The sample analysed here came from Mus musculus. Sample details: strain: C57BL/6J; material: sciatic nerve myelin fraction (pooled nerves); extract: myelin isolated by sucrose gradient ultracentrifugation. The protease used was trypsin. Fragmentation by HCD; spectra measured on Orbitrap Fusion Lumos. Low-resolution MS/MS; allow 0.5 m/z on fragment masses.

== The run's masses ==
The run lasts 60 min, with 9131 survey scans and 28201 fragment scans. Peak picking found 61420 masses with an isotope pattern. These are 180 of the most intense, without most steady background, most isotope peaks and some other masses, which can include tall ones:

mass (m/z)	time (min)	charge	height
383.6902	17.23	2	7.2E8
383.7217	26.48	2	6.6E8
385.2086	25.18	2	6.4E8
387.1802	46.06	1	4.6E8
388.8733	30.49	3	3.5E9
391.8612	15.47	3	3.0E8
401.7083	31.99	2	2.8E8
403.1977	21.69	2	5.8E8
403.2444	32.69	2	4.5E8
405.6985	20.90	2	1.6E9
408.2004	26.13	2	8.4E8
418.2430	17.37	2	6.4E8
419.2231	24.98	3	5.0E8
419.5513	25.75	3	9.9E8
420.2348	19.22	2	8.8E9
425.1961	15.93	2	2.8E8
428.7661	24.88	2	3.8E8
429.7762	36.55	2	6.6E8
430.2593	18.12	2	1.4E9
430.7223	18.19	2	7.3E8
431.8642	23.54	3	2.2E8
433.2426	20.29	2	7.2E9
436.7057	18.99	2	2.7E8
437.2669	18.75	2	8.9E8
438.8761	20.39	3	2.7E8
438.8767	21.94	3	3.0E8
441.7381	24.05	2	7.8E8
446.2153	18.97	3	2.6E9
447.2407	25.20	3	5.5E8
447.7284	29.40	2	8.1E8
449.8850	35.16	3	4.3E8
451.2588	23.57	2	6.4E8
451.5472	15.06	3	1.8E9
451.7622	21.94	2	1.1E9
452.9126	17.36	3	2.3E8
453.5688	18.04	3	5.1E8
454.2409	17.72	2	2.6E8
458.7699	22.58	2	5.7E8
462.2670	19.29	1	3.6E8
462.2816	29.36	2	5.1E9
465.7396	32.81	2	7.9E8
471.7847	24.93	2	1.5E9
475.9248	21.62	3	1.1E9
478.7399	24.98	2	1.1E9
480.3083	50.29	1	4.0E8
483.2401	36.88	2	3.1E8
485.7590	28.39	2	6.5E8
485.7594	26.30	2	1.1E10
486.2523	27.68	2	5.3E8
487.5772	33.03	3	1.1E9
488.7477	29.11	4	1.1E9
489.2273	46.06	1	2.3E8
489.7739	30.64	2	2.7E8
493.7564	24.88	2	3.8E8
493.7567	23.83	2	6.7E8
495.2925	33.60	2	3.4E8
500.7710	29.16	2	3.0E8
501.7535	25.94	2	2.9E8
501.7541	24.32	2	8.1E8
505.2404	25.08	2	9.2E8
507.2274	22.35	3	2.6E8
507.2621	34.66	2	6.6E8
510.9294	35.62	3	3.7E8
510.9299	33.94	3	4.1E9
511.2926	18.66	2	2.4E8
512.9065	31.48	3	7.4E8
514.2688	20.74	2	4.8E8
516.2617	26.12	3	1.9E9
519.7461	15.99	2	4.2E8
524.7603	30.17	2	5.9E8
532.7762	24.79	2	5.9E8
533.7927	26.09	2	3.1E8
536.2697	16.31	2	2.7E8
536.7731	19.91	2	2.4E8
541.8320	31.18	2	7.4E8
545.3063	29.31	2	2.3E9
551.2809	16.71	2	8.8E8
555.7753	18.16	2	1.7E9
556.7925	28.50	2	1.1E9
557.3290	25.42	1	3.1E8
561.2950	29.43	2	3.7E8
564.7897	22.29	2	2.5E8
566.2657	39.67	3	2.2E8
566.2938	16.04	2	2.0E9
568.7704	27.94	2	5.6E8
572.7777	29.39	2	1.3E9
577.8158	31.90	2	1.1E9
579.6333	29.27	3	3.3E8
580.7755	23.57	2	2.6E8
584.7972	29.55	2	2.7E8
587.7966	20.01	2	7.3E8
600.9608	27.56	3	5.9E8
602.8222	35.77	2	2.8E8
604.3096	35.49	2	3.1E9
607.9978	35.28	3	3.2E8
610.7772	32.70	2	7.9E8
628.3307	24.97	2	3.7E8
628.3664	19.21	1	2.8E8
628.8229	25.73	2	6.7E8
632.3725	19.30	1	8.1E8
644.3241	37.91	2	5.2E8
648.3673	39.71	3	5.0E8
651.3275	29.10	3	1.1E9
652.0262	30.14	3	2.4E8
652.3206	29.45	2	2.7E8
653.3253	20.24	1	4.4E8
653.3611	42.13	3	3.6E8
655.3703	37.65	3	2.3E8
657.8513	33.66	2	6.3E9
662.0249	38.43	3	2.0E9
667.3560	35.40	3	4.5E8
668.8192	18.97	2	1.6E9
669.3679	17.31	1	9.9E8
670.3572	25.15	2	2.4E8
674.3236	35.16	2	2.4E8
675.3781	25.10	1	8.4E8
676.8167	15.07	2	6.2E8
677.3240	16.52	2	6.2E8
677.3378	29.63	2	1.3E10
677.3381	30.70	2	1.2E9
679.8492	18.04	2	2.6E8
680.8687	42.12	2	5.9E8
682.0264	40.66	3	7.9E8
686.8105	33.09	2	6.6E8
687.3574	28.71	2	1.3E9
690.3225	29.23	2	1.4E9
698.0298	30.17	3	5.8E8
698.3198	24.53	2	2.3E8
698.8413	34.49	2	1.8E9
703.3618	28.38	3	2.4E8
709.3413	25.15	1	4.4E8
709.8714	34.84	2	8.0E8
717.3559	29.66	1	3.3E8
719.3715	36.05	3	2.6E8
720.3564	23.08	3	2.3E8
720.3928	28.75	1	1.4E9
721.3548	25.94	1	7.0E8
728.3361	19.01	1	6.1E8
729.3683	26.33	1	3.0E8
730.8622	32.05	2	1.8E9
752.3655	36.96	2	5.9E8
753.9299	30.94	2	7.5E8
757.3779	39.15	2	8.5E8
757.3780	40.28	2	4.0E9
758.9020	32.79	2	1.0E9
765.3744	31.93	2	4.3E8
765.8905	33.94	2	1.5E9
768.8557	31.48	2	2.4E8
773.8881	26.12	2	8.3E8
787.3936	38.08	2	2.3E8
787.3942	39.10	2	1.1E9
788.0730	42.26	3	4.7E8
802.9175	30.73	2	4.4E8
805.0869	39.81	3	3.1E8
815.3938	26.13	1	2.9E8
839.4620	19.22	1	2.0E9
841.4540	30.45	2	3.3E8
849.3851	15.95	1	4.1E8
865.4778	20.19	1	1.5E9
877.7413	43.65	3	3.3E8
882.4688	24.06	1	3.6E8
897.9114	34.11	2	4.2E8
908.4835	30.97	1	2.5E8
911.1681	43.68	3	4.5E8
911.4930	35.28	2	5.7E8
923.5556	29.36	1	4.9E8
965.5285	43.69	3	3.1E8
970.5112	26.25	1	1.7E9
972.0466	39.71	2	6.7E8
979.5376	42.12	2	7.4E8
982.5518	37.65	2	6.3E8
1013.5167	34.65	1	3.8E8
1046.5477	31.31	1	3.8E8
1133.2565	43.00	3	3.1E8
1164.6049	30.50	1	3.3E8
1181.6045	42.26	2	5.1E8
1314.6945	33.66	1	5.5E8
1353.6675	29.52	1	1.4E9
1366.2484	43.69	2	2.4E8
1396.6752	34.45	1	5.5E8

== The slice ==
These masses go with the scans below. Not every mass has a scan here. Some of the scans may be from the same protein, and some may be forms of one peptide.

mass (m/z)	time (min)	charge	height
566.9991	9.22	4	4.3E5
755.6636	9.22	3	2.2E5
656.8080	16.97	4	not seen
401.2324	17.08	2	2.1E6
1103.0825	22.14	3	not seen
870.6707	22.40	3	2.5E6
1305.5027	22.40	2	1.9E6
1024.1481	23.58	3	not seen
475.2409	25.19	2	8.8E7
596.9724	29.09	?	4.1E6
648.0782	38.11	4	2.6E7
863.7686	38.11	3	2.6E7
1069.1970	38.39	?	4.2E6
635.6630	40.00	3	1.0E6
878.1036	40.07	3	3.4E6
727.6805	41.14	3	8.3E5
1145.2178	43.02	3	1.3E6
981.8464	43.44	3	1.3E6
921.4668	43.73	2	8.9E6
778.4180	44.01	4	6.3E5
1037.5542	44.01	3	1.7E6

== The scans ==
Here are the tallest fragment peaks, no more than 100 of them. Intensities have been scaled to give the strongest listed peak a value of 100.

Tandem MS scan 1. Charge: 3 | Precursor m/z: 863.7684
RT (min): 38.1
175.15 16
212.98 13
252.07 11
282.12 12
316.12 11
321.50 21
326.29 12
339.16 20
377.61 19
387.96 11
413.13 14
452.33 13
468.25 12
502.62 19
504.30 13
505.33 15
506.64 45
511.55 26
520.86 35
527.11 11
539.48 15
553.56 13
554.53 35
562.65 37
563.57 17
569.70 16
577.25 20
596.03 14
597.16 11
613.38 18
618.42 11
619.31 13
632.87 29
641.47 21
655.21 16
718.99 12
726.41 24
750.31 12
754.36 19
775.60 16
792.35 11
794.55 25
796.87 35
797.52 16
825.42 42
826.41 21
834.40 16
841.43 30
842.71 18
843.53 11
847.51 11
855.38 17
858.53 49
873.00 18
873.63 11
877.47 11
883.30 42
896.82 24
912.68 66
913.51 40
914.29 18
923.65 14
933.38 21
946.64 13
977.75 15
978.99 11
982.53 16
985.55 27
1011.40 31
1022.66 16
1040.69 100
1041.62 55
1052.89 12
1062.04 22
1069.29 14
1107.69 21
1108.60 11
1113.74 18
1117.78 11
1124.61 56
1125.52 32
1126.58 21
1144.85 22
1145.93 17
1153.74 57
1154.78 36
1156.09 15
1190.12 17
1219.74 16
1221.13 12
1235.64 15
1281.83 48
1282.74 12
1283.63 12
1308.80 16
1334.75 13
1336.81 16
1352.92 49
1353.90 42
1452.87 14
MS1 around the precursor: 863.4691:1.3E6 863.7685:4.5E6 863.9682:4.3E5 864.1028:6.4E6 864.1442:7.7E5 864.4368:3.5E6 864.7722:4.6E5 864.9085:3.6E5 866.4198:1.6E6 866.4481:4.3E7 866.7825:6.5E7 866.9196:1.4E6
Best match: SNHEEEVADLLAQIQASHITVER [near certain]
Identified fragments:
| m/z | ion |
|---|---|
| 175.15 | y(1) |
| 339.16 | b(3) |
| 468.25 | b(4) |
| 504.30 | y(4) |
| 506.64 | b(9)++ |
| 520.86 | y(9)++ |
| 619.31 | b(11)++ |
| 641.47 | y(11)++ |
| 655.21 | b(12)++ |
| 718.99 | b(13)++ |
| 726.41 | b(6) |
| 775.60 | b(14)++ |
| 796.87 | y(21)+++ |
| 825.42 | b(7) |
| 826.41 | b(7) M+1 |
| 841.43 | y(7) |
| 847.51 | y(15)++ |
| 883.30 | y(16)++ |
| 912.68 | y(8) |
| 913.51 | y(8) M+1 |
| 1011.40 | b(9) |
| 1022.66 | y(9)-H2O |
| 1040.69 | y(9) |
| 1041.62 | y(9) M+1 |
| 1124.61 | b(10) |
| 1125.52 | b(10) M+1 |
| 1153.74 | y(10) |
| 1154.78 | y(10) M+1 |
| 1281.83 | y(11) |
| 1282.74 | y(11) M+1 |
| 1308.80 | b(12) |
| 1352.92 | y(12) |
| 1353.90 | y(12) M+1 |

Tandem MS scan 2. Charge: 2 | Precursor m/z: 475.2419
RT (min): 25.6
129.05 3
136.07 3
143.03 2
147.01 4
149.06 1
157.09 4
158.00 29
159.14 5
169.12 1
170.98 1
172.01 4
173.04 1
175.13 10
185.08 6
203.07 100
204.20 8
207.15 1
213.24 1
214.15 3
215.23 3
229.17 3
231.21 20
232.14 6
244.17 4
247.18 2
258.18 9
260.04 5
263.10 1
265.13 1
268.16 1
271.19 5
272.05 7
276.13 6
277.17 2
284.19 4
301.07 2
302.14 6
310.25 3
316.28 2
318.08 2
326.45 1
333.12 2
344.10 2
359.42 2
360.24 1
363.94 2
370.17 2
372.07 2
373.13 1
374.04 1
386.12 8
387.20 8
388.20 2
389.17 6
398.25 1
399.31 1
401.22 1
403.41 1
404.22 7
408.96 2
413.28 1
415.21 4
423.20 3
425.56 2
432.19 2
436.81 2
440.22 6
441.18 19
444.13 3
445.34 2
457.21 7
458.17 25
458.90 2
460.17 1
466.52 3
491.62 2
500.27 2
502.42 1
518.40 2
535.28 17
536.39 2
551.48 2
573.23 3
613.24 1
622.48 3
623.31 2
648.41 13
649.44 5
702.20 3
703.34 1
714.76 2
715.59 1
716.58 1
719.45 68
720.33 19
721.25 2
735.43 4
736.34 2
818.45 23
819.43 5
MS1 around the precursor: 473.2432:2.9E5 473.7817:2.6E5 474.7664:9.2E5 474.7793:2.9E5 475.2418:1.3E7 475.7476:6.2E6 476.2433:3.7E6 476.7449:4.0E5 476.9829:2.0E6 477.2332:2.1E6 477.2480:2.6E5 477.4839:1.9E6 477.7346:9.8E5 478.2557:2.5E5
Best match: MVALMQEK [very likely]; or MALVSADSR [long shot]
More than one peptide fits the precursor and some of the fragments.
Identified fragments under the best match:
| m/z | ion |
|---|---|
| 203.07 | a(2) |
| 231.21 | b(2) |
| 258.18 | y(2)-H2O |
| 276.13 | y(2) |
| 284.19 | b(3)-H2O |
| 302.14 | b(3) |
| 387.20 | y(3)-NH3 |
| 388.20 | y(3)-NH3 M+1 |
| 404.22 | y(3) |
| 415.21 | b(4) |
| 535.28 | y(4) |
| 536.39 | y(4) M+1 |
| 648.41 | y(5) |
| 649.44 | y(5) M+1 |
| 719.45 | y(6) |
| 720.33 | y(6) M+1 |
| 818.45 | y(7) |
| 819.43 | y(7) M+1 |

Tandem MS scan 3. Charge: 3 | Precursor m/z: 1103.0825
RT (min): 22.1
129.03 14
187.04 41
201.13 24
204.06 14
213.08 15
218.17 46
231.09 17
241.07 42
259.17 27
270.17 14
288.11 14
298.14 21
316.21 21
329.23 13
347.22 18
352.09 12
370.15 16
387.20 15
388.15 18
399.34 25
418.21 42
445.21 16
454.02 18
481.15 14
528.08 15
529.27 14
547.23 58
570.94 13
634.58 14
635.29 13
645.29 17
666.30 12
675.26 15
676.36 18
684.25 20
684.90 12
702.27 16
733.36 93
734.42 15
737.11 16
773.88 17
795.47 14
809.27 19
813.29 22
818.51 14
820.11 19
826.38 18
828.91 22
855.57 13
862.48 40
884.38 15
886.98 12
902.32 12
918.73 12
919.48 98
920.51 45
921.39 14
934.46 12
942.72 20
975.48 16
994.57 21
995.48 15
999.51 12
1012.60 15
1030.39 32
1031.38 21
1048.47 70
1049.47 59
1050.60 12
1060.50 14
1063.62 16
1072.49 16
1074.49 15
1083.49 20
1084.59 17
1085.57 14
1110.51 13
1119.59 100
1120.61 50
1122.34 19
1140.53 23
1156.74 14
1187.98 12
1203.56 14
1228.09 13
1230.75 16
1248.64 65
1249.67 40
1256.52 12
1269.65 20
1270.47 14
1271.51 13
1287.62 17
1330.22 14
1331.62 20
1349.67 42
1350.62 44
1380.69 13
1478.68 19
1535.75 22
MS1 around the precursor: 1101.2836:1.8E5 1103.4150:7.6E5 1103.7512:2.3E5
Best match: EGSS[Phospho]EKDEGEQEEEEGETEAEGEGEEAEAK [likely]; or EGS[Phospho]SEKDEGEQEEEEGETEAEGEGEEAEAK [long shot]
Positional isomers that this scan does not fully resolve.
Identified fragments under the best match:
| m/z | ion |
|---|---|
| 187.04 | b(2) |
| 218.17 | y(2) |
| 329.23 | y(3)-H2O |
| 347.22 | y(3) |
| 418.21 | y(4) |
| 547.23 | y(5) |
| 676.36 | y(6) |
| 733.36 | y(7) |
| 734.42 | y(7) M+1 |
| 813.29 | b(7) |
| 862.48 | y(8) |
| 886.98 | b(15)++ |
| 919.48 | y(9) |
| 920.51 | y(9) M+1 |
| 999.51 | b(9) |
| 1030.39 | b(18)++ or b(10)-H3PO4 |
| 1048.47 | y(10) |
| 1049.47 | y(10) M+1 |
| 1119.59 | y(11) |
| 1120.61 | y(11) M+1 |
| 1248.64 | y(12) |
| 1249.67 | y(12) M+1 |
| 1256.52 | b(11) |
| 1331.62 | y(13)-H2O |
| 1349.67 | y(13) |
| 1350.62 | y(13) M+1 |
| 1478.68 | y(14) |
| 1535.75 | y(15) |

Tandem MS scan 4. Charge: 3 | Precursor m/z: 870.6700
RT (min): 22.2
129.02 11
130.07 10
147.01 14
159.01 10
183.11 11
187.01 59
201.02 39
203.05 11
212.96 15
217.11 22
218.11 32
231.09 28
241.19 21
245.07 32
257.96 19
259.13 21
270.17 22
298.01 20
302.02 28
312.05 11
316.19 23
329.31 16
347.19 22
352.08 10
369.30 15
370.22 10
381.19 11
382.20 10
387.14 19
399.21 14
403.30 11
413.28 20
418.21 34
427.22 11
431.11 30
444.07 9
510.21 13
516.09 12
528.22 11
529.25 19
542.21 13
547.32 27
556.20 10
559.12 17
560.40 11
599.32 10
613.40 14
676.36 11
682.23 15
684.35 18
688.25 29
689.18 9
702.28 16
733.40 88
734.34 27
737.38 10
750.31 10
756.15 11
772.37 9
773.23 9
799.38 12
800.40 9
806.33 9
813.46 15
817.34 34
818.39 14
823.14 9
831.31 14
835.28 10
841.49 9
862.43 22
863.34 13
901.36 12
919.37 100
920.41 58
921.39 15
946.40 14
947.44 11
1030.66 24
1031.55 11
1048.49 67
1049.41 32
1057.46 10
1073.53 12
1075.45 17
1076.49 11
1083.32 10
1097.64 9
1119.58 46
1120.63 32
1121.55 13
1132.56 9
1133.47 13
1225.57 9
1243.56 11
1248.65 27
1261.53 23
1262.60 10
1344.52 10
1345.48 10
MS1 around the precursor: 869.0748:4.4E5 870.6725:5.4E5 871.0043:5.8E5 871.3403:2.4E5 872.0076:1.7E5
Best match: DEGEQEEEEGETEAEGEGEEAEAK [near certain]
Identified fragments:
| m/z | ion |
|---|---|
| 147.01 | y(1) |
| 217.11 | a(2) |
| 218.11 | y(2) |
| 245.07 | b(2) |
| 302.02 | b(3) |
| 347.19 | y(3) |
| 418.21 | y(4) |
| 431.11 | b(4) |
| 529.25 | y(5)-H2O |
| 542.21 | b(5)-NH3 |
| 547.32 | y(5) |
| 559.12 | b(5) |
| 560.40 | y(11)++ |
| 676.36 | y(6) |
| 688.25 | b(6) |
| 689.18 | b(6) M+1 |
| 733.40 | y(7) |
| 734.34 | y(7) M+1 |
| 737.38 | b(13)-H2O++ |
| 817.34 | b(7) |
| 818.39 | b(7) M+1 |
| 862.43 | y(8) |
| 863.34 | y(8) M+1 |
| 901.36 | y(9)-H2O |
| 919.37 | y(9) |
| 920.41 | y(9) M+1 |
| 946.40 | b(8) |
| 1048.49 | y(10) |
| 1049.41 | y(10) M+1 |
| 1075.45 | b(9) |
| 1076.49 | b(9) M+1 |
| 1119.58 | y(11) |
| 1120.63 | y(11) M+1 |
| 1132.56 | b(21)++ |
| 1261.53 | b(11) |
| 1262.60 | b(11) M+1 |
| 1344.52 | b(12)-H2O |
| 1345.48 | b(12)-H2O M+1 |

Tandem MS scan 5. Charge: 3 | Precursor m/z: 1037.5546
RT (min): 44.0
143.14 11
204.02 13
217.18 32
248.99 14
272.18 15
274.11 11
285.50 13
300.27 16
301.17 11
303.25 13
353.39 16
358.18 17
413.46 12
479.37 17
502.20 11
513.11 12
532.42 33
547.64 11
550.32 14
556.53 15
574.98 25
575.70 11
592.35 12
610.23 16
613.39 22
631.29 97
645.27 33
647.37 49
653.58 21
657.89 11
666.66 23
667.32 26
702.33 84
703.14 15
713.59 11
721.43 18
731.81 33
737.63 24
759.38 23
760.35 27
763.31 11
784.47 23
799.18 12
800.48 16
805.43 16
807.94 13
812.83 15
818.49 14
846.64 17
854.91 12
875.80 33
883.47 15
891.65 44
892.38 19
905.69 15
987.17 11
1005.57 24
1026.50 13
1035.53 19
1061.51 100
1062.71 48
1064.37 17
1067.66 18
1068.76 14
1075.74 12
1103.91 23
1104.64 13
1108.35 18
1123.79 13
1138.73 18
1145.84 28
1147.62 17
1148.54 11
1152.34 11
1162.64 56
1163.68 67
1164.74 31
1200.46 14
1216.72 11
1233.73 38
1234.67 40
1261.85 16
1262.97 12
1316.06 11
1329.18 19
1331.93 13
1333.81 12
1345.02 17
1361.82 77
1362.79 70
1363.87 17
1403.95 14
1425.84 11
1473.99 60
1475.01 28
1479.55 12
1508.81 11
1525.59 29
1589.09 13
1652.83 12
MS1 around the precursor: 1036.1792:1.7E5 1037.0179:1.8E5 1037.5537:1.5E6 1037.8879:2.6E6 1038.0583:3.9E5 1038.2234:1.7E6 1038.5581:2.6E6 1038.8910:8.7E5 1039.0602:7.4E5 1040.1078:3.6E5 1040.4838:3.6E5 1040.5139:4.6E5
Best match: WLVVNVAHDLLAAALYGAATGIMIDQTQR [near certain]
Identified fragments:
| m/z | ion |
|---|---|
| 272.18 | a(2) |
| 300.27 | b(2) |
| 303.25 | y(2) |
| 532.42 | y(4) |
| 631.29 | b(11)++ |
| 647.37 | y(5) |
| 666.66 | b(12)++ |
| 702.33 | b(13)++ |
| 737.63 | b(14)++ |
| 760.35 | y(6) |
| 763.31 | y(14)++ |
| 875.80 | b(16)++ |
| 891.65 | y(7) |
| 1061.51 | y(9) |
| 1062.71 | y(9) M+1 |
| 1147.62 | b(10) |
| 1148.54 | b(10) M+1 |
| 1162.64 | y(10) |
| 1216.72 | y(11)-NH3 |
| 1233.73 | y(11) |
| 1331.93 | b(12) |
| 1361.82 | y(13) |
| 1362.79 | y(13) M+1 |
| 1473.99 | b(14) |
| 1475.01 | b(14) M+1 |

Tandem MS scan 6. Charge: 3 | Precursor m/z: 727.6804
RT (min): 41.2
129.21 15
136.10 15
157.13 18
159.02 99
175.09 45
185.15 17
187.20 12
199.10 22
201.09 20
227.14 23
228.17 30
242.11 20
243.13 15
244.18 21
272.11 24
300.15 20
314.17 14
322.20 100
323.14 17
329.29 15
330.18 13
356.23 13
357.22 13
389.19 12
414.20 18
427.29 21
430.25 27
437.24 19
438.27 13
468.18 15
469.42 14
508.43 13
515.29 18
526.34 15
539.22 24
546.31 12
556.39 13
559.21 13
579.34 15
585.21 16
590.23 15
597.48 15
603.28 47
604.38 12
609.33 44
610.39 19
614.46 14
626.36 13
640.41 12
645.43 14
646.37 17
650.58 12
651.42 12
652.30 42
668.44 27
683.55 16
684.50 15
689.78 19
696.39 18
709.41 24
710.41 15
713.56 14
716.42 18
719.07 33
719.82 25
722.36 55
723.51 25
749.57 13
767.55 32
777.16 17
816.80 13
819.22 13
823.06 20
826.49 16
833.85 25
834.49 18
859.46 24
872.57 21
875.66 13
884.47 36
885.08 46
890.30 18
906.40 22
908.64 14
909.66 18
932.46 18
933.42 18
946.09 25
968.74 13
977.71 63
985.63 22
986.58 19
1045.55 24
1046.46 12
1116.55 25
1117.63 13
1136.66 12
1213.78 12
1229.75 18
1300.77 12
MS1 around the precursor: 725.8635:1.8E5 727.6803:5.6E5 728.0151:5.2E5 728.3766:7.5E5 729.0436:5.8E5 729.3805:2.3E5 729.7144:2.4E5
Best match: [Carbamyl]-ALWTNDHALAWHLGDDFR [very likely]
Identified fragments:
| m/z | ion |
|---|---|
| 157.13 | y(1)-H2O |
| 159.02 | imm(W) |
| 175.09 | y(1) |
| 228.17 | b(2) |
| 322.20 | y(2) |
| 414.20 | b(3) |
| 430.25 | y(7)++ |
| 437.24 | y(3) |
| 515.29 | b(4) |
| 609.33 | y(5) |
| 610.39 | y(5) M+1 |
| 652.30 | y(16)+++ |
| 719.07 | y(12)++ |
| 722.36 | y(6) |
| 723.51 | y(6) M+1 |
| 777.16 | y(13)++ |
| 833.85 | y(14)++ |
| 859.46 | y(7) |
| 884.47 | y(15)++ |
| 977.71 | y(16)++ |
| 1045.55 | y(8) |
| 1046.46 | y(8) M+1 |
| 1116.55 | y(9) |
| 1117.63 | y(9) M+1 |
| 1136.66 | b(10) |
| 1300.77 | y(11) |

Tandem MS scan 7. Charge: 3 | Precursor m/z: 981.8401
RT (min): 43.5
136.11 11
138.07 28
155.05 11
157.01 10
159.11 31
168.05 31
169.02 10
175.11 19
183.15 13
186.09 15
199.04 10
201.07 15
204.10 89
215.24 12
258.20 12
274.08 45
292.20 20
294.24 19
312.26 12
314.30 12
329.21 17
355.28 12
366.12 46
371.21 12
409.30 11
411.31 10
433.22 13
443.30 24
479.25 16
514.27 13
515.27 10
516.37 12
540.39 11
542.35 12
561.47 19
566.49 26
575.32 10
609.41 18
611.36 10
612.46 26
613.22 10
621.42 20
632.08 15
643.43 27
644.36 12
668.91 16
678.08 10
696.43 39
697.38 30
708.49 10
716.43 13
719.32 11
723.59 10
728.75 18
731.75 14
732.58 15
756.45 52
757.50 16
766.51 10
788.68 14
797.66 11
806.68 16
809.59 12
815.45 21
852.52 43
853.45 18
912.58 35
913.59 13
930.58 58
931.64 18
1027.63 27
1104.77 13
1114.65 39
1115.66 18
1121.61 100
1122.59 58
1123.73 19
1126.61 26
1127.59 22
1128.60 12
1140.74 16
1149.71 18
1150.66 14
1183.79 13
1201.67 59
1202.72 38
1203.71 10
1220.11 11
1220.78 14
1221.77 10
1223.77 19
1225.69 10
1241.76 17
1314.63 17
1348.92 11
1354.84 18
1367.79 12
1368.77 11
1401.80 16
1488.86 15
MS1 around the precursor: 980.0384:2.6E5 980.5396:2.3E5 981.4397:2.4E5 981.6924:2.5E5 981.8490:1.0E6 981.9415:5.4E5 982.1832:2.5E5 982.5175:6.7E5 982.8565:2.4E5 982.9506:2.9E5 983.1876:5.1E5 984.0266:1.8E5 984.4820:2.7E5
Best match: unidentified

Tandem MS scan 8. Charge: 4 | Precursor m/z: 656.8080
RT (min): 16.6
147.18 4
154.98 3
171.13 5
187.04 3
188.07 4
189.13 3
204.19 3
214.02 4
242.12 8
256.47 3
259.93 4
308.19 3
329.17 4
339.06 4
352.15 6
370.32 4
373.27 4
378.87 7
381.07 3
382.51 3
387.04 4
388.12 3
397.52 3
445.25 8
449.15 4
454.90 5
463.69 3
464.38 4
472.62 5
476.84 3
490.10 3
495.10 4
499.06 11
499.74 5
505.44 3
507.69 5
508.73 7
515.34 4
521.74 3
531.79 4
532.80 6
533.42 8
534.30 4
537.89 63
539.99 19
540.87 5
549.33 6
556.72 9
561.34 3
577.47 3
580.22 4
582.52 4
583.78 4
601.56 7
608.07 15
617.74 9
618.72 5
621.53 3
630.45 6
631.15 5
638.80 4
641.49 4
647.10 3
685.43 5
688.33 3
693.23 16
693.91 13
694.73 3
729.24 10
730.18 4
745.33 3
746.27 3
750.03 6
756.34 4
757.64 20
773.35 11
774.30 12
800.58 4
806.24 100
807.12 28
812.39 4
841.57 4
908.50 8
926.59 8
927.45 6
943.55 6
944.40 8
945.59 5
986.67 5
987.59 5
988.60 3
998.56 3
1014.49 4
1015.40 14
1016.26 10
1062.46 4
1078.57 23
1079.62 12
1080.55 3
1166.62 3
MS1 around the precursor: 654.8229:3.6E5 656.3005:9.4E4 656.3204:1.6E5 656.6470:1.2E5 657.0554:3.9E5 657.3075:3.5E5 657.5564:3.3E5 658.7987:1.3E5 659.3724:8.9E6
Best match: GDRGENGSP[Oxidation]GAPGAP[Oxidation]GHP[Oxidation]GPP[Oxidation]GPVGPSGK [toss-up]; or GDRGENGSP[Oxidation]GAP[Oxidation]GAPGHP[Oxidation]GPP[Oxidation]GPVGPSGK [long shot]
Positional isomers that this scan does not fully resolve.
Identified fragments under the best match:
| m/z | ion |
|---|---|
| 147.18 | y(1) |
| 204.19 | y(2) |
| 329.17 | b(3) |
| 445.25 | y(5) |
| 515.34 | b(5) |
| 537.89 | y(18)+++ |
| 539.99 | y(12)++ |
| 556.72 | b(12)++ |
| 693.23 | y(15)++ |
| 729.24 | y(16)++ |
| 757.64 | y(17)++ |
| 773.35 | b(8) |
| 774.30 | b(17)++ |
| 806.24 | y(18)++ |
| 908.50 | y(10) |
| 926.59 | y(21)++ |
| 943.55 | b(10) |
| 1014.49 | b(11) |
| 1078.57 | y(12) |
| 1079.62 | y(12) M+1 |

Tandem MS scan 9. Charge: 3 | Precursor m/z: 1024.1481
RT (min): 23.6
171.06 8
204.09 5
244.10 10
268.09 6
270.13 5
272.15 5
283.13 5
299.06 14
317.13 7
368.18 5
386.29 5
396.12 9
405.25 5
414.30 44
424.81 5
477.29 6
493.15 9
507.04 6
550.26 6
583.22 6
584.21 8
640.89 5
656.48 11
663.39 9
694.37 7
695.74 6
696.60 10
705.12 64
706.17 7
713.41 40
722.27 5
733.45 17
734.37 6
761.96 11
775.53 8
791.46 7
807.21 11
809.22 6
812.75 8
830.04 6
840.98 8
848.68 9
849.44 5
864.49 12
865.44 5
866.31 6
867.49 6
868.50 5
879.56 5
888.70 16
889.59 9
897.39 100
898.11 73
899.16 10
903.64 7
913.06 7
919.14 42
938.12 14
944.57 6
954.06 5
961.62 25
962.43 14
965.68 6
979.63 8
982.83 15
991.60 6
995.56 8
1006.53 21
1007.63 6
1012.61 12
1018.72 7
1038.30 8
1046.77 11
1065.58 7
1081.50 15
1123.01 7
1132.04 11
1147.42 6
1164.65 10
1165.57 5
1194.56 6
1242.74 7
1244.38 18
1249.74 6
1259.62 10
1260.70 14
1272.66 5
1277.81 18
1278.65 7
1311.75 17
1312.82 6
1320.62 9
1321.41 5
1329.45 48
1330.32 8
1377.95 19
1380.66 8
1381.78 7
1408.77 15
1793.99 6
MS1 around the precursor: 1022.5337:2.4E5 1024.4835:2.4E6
Best match: GDSGPP[Oxidation]GPQGLQGIP[Oxidation]GTGGPP[Oxidation]GENGKP[Oxidation]GEP[Oxidation]GPK [likely]
Identified fragments:
| m/z | ion |
|---|---|
| 317.13 | b(4) |
| 386.29 | a(5) |
| 414.30 | y(4) or b(5) |
| 507.04 | y(10)++ |
| 584.21 | b(7) |
| 656.48 | y(13)++ |
| 663.39 | b(8)-H2O |
| 705.12 | y(14)++ |
| 713.41 | y(7) |
| 733.45 | y(15)++ |
| 761.96 | y(16)++ |
| 791.46 | b(9)-H2O |
| 840.98 | y(18)++ |
| 866.31 | b(10) |
| 888.70 | y(19)-H2O++ |
| 897.39 | y(19)++ |
| 919.14 | y(29)+++ |
| 938.12 | y(30)+++ |
| 954.06 | y(20)++ |
| 961.62 | b(11)-H2O |
| 962.43 | b(11)-H2O M+1 |
| 965.68 | b(22)++ |
| 979.63 | b(11) |
| 982.83 | y(21)++ |
| 995.56 | y(10)-NH3 |
| 1012.61 | y(10) |
| 1046.77 | y(22)++ |
| 1132.04 | y(24)++ |
| 1164.65 | b(13) |
| 1165.57 | b(13) M+1 |
| 1244.38 | y(26)++ |
| 1249.74 | a(14) |
| 1259.62 | b(14)-H2O |
| 1260.70 | b(14)-NH3 |
| 1272.66 | y(27)++ |
| 1277.81 | b(14) |
| 1278.65 | b(14) M+1 |
| 1311.75 | y(13) |
| 1312.82 | y(13) M+1 |
| 1329.45 | y(28)++ or b(29)++ |
| 1377.95 | y(29)++ |
| 1408.77 | y(14) |
| 1793.99 | y(19) |

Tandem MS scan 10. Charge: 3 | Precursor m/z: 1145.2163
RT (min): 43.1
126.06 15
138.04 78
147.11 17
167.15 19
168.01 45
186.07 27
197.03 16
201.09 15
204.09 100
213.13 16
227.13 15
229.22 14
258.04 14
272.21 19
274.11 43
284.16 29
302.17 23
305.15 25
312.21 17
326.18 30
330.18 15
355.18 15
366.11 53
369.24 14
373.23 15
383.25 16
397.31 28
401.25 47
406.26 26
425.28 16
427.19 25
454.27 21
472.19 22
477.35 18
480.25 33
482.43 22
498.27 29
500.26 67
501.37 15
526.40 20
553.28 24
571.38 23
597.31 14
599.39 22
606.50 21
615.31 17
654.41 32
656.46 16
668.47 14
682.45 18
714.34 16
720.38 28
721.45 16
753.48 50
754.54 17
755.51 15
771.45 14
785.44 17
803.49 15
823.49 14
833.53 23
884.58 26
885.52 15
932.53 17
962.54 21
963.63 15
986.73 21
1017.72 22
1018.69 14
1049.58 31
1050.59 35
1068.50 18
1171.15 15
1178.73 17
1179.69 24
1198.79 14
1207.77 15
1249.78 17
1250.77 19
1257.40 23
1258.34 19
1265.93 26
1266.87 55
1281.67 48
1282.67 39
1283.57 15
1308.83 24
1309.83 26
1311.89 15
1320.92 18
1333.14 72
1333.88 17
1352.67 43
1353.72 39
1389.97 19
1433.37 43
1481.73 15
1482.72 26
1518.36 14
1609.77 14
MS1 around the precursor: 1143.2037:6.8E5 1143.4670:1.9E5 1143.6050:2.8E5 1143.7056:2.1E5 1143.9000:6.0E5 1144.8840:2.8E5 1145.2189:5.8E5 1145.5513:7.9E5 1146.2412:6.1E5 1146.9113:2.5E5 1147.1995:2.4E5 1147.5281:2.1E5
Best match: VTEAVVATMPEGLTPDLVQEACESELNEATGTK picked at isotope +1 [likely]; or VTEAVVATMPEGLTPDLVQ[Deamidated]EACESELNEATGTK [long shot]
Identified fragments under the best match:
| m/z | ion |
|---|---|
| 147.11 | y(1) |
| 201.09 | b(2) |
| 302.17 | a(3) |
| 305.15 | y(3) |
| 312.21 | b(3)-H2O |
| 330.18 | b(3) |
| 373.23 | a(4) |
| 383.25 | b(4)-H2O |
| 401.25 | b(4) |
| 406.26 | y(4) |
| 477.35 | y(5) |
| 500.26 | b(5) |
| 501.37 | b(5) M+1 |
| 571.38 | a(6) |
| 599.39 | b(6) |
| 606.50 | y(6) |
| 720.38 | y(7) |
| 721.45 | y(7) M+1 |
| 753.48 | b(8)-H2O |
| 754.54 | b(8)-H2O M+1 |
| 771.45 | b(8) |
| 833.53 | y(8) |
| 962.54 | y(9) |
| 963.63 | y(9) M+1 |
| 1017.72 | y(19)++ |
| 1049.58 | y(10) |
| 1178.73 | y(11) |
| 1281.67 | y(12) |
| 1282.67 | y(12) M+1 |
| 1352.67 | y(13) |
| 1353.72 | y(13) M+1 |
| 1481.73 | y(14) |
| 1609.77 | y(15) |

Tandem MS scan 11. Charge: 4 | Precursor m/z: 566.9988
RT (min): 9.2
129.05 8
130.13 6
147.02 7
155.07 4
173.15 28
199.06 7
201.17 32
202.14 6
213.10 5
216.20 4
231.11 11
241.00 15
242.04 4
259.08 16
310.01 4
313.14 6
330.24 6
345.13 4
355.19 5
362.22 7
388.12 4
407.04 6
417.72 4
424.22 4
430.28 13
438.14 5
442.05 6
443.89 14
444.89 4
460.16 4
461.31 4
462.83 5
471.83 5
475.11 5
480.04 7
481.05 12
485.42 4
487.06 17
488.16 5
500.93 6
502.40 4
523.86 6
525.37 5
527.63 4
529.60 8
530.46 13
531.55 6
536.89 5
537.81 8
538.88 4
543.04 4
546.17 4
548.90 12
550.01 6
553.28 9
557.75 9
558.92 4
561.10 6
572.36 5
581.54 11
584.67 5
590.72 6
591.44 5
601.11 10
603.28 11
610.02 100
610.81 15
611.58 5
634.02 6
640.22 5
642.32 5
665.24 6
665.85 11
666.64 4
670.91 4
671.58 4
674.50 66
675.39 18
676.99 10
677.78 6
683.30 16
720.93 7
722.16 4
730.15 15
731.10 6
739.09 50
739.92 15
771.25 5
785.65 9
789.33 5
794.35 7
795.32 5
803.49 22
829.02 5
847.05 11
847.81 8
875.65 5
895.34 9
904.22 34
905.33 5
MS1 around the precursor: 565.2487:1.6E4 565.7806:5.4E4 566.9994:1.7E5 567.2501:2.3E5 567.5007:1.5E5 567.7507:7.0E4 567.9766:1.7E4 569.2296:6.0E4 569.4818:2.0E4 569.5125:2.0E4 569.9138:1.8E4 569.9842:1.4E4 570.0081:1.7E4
Best match: AEEEGGSEEEGSDRSPQESKK [near certain]
Identified fragments:
| m/z | ion |
|---|---|
| 129.05 | y(1)-H2O |
| 147.02 | y(1) |
| 173.15 | a(2) |
| 201.17 | b(2) |
| 330.24 | b(3) |
| 362.22 | y(3) |
| 537.81 | y(9)++ |
| 581.54 | y(10)++ |
| 603.28 | y(17)+++ |
| 610.02 | y(11)++ |
| 674.50 | y(12)++ |
| 739.09 | y(13)++ |
| 789.33 | b(8) |
| 803.49 | y(7) or y(14)++ |
| 847.05 | y(15)++ |
| 904.22 | y(17)++ |

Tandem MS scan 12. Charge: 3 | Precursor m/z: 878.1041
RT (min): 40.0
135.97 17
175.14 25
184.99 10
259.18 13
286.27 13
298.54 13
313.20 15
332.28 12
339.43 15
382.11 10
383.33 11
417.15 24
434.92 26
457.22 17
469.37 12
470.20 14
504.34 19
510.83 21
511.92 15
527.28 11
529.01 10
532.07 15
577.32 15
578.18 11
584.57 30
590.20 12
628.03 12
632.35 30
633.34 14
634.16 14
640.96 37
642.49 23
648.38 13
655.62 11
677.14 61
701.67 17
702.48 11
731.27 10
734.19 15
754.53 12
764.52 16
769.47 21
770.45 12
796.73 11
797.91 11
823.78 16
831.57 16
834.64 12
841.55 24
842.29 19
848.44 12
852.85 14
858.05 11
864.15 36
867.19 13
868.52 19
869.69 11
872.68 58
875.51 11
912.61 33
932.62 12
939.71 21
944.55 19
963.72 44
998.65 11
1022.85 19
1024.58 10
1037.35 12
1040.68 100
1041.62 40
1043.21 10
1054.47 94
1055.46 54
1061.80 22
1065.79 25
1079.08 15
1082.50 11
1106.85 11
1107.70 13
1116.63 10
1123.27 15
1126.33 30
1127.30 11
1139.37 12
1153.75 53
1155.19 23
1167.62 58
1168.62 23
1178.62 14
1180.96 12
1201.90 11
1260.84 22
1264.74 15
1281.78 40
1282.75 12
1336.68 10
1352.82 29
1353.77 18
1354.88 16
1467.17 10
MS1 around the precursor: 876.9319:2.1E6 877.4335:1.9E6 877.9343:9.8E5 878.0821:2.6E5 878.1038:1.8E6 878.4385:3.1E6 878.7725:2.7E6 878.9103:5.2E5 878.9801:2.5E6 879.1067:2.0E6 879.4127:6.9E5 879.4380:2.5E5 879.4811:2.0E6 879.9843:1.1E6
Best match: no peptide assigned

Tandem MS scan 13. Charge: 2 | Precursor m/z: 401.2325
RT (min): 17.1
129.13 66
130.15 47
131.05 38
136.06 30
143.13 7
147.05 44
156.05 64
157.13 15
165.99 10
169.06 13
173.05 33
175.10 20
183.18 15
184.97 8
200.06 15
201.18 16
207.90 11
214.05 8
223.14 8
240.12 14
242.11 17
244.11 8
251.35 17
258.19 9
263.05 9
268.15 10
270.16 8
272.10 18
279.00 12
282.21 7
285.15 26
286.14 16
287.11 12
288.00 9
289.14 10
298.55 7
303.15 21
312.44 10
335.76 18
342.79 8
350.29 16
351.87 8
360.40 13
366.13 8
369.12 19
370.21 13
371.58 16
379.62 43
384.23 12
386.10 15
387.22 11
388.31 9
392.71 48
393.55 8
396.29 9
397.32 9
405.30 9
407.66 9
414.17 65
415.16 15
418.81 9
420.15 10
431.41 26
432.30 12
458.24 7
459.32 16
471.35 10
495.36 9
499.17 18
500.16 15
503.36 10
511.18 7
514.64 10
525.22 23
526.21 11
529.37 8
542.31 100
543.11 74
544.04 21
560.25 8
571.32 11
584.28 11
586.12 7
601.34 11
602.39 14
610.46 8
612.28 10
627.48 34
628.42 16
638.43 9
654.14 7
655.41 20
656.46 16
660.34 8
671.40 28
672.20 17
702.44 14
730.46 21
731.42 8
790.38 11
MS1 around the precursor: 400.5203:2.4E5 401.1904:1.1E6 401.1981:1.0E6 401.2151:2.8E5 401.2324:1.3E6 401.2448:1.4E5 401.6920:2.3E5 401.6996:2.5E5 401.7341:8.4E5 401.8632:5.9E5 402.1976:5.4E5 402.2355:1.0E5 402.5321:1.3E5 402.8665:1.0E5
Best match: EAAVQRK [very likely]
Identified fragments:
| m/z | ion |
|---|---|
| 129.13 | y(1)-H2O |
| 147.05 | y(1) |
| 173.05 | a(2) |
| 244.11 | a(3) |
| 272.10 | b(3) |
| 285.15 | y(2)-H2O |
| 303.15 | y(2) |
| 414.17 | y(3)-NH3 |
| 415.16 | y(3)-NH3 M+1 |
| 499.17 | b(5) |
| 601.34 | y(5) |

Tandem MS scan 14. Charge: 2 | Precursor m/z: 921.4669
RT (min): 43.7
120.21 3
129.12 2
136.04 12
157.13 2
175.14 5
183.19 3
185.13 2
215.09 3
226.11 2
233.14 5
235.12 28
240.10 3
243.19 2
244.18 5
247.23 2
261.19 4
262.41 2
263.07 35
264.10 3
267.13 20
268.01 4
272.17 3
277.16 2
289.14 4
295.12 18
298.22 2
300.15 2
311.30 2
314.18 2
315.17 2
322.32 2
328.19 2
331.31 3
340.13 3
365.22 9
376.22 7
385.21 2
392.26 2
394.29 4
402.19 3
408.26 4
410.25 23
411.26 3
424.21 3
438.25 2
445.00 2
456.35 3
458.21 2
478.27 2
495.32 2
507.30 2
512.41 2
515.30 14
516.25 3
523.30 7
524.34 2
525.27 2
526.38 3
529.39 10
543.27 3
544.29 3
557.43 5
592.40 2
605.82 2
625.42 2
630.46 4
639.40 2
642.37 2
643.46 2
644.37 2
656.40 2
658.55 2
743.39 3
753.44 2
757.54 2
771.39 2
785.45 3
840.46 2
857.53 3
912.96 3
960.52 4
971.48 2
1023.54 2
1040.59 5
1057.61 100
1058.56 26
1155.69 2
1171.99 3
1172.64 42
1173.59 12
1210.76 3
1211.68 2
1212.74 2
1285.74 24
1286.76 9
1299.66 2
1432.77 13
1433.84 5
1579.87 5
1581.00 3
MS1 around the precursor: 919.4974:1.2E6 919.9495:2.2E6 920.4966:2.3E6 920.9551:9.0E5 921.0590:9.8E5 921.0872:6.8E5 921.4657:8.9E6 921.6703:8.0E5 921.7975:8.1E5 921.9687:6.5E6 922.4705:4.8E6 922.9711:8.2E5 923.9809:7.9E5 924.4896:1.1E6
Best match: YVFFLDPCNLDLINR [near certain]
Identified fragments:
| m/z | ion |
|---|---|
| 120.21 | imm(F) |
| 157.13 | y(1)-H2O |
| 175.14 | y(1) |
| 235.12 | a(2) |
| 263.07 | b(2) |
| 272.17 | y(2)-NH3 |
| 289.14 | y(2) |
| 385.21 | y(3)-NH3 |
| 392.26 | b(3)-H2O |
| 402.19 | y(3) |
| 410.25 | b(3) |
| 411.26 | b(3) M+1 |
| 515.30 | y(4) |
| 516.25 | y(4) M+1 |
| 529.39 | y(9)++ or a(4) |
| 557.43 | b(4) |
| 630.46 | y(5) |
| 642.37 | a(5) |
| 743.39 | y(6) |
| 757.54 | a(6) |
| 785.45 | b(6) |
| 857.53 | y(7) |
| 960.52 | y(8) |
| 1040.59 | y(9)-NH3 |
| 1057.61 | y(9) |
| 1058.56 | y(9) M+1 |
| 1155.69 | y(10)-NH3 |
| 1172.64 | y(10) |
| 1173.59 | y(10) M+1 |
| 1212.74 | b(10) |
| 1285.74 | y(11) |
| 1286.76 | y(11) M+1 |
| 1299.66 | a(11) |
| 1432.77 | y(12) |
| 1433.84 | y(12) M+1 |
| 1579.87 | y(13) |
| 1581.00 | y(13) M+1 |

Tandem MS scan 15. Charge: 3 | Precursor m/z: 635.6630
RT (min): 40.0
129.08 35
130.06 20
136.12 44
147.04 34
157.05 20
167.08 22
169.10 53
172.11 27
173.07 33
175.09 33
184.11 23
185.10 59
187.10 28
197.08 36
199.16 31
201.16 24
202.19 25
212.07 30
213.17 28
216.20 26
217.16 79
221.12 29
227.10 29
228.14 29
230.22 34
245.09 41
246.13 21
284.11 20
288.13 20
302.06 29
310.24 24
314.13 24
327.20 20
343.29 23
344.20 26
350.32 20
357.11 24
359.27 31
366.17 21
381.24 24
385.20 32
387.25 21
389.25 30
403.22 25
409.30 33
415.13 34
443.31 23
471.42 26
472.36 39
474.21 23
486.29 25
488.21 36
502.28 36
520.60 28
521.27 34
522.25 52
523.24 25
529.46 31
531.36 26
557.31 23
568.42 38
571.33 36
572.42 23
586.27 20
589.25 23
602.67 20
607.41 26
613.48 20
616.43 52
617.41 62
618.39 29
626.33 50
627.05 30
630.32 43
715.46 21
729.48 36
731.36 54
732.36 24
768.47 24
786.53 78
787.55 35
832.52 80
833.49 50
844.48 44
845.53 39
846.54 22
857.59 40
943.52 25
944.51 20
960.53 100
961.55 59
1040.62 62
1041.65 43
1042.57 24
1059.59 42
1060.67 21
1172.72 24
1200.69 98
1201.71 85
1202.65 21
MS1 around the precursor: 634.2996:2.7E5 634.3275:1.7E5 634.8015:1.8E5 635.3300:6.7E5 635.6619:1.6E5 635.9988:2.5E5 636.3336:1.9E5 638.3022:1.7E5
Best match: MLSAVSQQVQCIQEALR picked at isotope +1 [near certain]
Identified fragments:
| m/z | ion |
|---|---|
| 175.09 | y(1) |
| 217.16 | a(2) |
| 245.09 | b(2) |
| 288.13 | y(2) |
| 359.27 | y(3) |
| 385.20 | b(4)-H2O |
| 403.22 | b(4) |
| 488.21 | y(4) |
| 502.28 | b(5) |
| 571.33 | b(6)-H2O |
| 589.25 | b(6) |
| 616.43 | y(5) |
| 729.48 | y(6) |
| 832.52 | y(7) |
| 833.49 | y(7) M+1 |
| 943.52 | y(8)-NH3 |
| 960.53 | y(8) |
| 961.55 | y(8) M+1 |
| 1059.59 | y(9) |
| 1060.67 | y(9) M+1 |

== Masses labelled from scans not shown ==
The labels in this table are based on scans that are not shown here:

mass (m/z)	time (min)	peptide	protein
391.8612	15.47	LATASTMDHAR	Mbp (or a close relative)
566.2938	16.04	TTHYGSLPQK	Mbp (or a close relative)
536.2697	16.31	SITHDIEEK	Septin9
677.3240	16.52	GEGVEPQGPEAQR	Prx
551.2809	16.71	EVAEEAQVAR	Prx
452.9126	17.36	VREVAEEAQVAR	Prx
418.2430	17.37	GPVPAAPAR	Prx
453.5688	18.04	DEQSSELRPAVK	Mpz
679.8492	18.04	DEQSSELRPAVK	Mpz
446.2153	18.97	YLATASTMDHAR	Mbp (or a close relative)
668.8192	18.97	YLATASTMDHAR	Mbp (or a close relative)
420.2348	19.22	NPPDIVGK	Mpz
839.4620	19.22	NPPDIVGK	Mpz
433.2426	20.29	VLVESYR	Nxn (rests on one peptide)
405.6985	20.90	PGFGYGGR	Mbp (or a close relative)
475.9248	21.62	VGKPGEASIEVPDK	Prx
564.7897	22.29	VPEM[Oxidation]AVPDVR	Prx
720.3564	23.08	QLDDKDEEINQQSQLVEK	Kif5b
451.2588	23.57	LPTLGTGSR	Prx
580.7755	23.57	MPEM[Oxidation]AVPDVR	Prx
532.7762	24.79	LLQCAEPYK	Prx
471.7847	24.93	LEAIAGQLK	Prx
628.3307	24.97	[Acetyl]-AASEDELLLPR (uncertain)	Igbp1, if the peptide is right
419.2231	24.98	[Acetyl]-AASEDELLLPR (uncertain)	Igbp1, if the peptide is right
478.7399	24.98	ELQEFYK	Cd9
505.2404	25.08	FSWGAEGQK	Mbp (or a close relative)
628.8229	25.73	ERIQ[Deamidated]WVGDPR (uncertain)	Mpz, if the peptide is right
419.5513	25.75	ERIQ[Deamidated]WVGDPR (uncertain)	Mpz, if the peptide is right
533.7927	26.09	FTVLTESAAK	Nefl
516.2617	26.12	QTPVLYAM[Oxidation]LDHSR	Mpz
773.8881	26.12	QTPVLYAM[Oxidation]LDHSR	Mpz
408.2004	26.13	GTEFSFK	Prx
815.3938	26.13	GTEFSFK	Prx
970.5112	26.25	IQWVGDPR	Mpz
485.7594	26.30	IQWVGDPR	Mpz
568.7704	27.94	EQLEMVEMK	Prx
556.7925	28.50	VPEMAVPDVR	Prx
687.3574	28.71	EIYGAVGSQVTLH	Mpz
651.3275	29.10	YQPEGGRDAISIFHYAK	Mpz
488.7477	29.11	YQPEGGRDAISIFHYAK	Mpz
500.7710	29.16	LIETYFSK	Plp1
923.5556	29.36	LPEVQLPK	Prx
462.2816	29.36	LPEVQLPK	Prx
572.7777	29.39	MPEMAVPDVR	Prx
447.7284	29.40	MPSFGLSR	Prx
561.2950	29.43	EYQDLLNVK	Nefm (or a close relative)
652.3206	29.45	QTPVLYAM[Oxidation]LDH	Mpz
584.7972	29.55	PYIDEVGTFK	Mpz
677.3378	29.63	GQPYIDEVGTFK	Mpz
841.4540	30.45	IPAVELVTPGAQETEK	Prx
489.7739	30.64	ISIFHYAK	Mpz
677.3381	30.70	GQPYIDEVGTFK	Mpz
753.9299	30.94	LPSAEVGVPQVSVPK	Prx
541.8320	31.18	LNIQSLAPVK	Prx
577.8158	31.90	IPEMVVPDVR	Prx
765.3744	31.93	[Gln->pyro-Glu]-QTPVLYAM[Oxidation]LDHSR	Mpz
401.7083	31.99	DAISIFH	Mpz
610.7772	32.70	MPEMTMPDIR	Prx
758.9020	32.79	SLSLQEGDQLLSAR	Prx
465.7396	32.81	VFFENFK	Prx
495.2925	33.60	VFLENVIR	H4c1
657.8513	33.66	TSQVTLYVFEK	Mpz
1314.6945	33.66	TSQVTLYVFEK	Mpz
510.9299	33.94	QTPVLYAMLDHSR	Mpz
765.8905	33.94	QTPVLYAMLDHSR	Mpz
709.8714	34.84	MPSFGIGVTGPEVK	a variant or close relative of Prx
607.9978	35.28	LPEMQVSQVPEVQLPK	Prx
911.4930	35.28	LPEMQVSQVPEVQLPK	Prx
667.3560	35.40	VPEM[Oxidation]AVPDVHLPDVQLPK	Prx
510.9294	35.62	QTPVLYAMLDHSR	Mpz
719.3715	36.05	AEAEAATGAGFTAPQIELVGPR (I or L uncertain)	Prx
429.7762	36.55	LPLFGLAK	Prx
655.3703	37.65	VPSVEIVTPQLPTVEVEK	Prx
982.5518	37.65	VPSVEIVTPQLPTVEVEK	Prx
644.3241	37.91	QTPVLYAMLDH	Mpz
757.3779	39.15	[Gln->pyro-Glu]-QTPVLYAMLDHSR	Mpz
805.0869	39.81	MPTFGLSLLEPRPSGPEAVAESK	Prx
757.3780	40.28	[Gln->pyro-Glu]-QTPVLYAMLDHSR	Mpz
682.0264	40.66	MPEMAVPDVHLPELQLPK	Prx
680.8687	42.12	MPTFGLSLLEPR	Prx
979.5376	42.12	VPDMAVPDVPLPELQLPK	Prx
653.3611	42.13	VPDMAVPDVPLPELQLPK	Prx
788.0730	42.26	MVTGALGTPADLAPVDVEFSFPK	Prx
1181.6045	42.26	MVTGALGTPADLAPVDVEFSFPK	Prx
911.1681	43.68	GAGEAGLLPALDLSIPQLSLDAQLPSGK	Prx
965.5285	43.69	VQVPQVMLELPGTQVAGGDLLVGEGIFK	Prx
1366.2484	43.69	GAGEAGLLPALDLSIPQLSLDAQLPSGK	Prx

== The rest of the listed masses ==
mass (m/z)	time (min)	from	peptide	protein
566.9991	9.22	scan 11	AEEEGGSEEEGSDRSPQESKK	Nefm
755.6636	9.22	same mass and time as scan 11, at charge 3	AEEEGGSEEEGSDRSPQESKK	Nefm
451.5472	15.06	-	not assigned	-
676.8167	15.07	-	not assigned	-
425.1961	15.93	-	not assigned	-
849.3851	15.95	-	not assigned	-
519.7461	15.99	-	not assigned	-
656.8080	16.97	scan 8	GDRGENGSP[Oxidation]GAPGAP[Oxidation]GHP[Oxidation]GPP[Oxidation]GPVGPSGK (uncertain)	Col3a1, if the peptide is right
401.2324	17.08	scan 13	EAAVQRK	Niban2
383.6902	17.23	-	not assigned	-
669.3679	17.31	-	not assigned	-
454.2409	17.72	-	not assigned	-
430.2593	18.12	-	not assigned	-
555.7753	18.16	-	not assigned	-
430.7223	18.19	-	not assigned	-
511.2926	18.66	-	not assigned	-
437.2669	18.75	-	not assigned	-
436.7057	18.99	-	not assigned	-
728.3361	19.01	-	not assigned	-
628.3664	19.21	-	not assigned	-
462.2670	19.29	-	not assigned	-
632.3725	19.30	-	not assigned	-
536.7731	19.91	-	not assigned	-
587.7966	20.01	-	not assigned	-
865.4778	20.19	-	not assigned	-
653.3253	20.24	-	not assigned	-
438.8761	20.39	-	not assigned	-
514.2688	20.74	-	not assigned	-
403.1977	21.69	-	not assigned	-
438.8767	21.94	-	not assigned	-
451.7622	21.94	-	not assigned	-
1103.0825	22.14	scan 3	EGSS[Phospho]EKDEGEQEEEEGETEAEGEGEEAEAK (site uncertain)	Nefm
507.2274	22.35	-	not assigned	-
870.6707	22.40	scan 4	DEGEQEEEEGETEAEGEGEEAEAK	Nefm
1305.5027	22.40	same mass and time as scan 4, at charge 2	DEGEQEEEEGETEAEGEGEEAEAK	Nefm
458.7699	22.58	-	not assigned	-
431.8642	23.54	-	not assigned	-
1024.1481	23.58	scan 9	GDSGPP[Oxidation]GPQGLQGIP[Oxidation]GTGGPP[Oxidation]GENGKP[Oxidation]GEP[Oxidation]GPK (uncertain)	Col3a1, if the peptide is right
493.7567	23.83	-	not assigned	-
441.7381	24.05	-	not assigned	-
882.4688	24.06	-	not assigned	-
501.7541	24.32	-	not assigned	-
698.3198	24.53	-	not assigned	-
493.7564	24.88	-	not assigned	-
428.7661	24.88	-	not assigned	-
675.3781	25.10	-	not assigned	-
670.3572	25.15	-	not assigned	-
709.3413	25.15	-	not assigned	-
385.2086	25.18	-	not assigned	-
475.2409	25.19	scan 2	MVALMQEK	-
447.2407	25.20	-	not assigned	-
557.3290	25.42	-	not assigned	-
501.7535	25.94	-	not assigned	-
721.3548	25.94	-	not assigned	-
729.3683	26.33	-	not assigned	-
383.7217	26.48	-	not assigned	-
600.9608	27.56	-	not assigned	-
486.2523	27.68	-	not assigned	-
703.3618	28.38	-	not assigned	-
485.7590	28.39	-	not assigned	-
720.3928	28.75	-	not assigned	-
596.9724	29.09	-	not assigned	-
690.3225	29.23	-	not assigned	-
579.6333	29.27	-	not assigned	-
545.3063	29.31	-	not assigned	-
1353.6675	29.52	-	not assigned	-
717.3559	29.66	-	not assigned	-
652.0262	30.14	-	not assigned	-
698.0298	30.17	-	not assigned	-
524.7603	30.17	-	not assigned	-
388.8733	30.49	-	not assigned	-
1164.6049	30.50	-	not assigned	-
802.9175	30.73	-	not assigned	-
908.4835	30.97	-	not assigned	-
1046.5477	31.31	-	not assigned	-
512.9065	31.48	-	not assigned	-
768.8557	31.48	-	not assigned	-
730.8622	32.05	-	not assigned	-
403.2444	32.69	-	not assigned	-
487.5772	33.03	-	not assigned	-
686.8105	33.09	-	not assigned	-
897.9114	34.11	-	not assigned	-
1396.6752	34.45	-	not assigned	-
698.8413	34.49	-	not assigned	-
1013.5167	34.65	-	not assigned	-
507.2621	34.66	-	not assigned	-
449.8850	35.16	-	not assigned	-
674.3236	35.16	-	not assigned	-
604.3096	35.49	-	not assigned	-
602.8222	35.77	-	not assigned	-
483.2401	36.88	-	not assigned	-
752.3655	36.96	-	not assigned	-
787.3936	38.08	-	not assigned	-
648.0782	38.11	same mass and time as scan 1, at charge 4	SNHEEEVADLLAQIQASHITVER	Nefm
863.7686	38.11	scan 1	SNHEEEVADLLAQIQASHITVER	Nefm
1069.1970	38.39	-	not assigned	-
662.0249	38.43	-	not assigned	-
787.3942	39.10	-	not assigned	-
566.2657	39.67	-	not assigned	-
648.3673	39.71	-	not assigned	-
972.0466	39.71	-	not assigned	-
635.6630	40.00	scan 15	MLSAVSQQVQCIQEALR picked at isotope +1	Dync1h1
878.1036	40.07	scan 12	not assigned	-
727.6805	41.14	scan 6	[Carbamyl]-ALWTNDHALAWHLGDDFR	Susd2
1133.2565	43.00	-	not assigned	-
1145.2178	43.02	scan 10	VTEAVVATMPEGLTPDLVQEACESELNEATGTK picked at isotope +1 (uncertain)	Rtn4, if the peptide is right
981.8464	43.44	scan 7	not assigned	-
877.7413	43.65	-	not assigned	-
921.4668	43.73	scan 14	YVFFLDPCNLDLINR	Slc44a1
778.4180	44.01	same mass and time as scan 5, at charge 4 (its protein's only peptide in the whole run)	WLVVNVAHDLLAAALYGAATGIMIDQTQR	Marveld1 (rests on one peptide)
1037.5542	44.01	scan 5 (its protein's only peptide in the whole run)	WLVVNVAHDLLAAALYGAATGIMIDQTQR	Marveld1 (rests on one peptide)
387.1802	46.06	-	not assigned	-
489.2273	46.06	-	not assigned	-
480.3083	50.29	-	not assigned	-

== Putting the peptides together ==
- Scans 1, 3, 4 and 11: 4 peptides of Neurofilament medium polypeptide (Nefm, P08553). These scans cover residues 234-256, 548-577 and 709-729 of its 848 residues.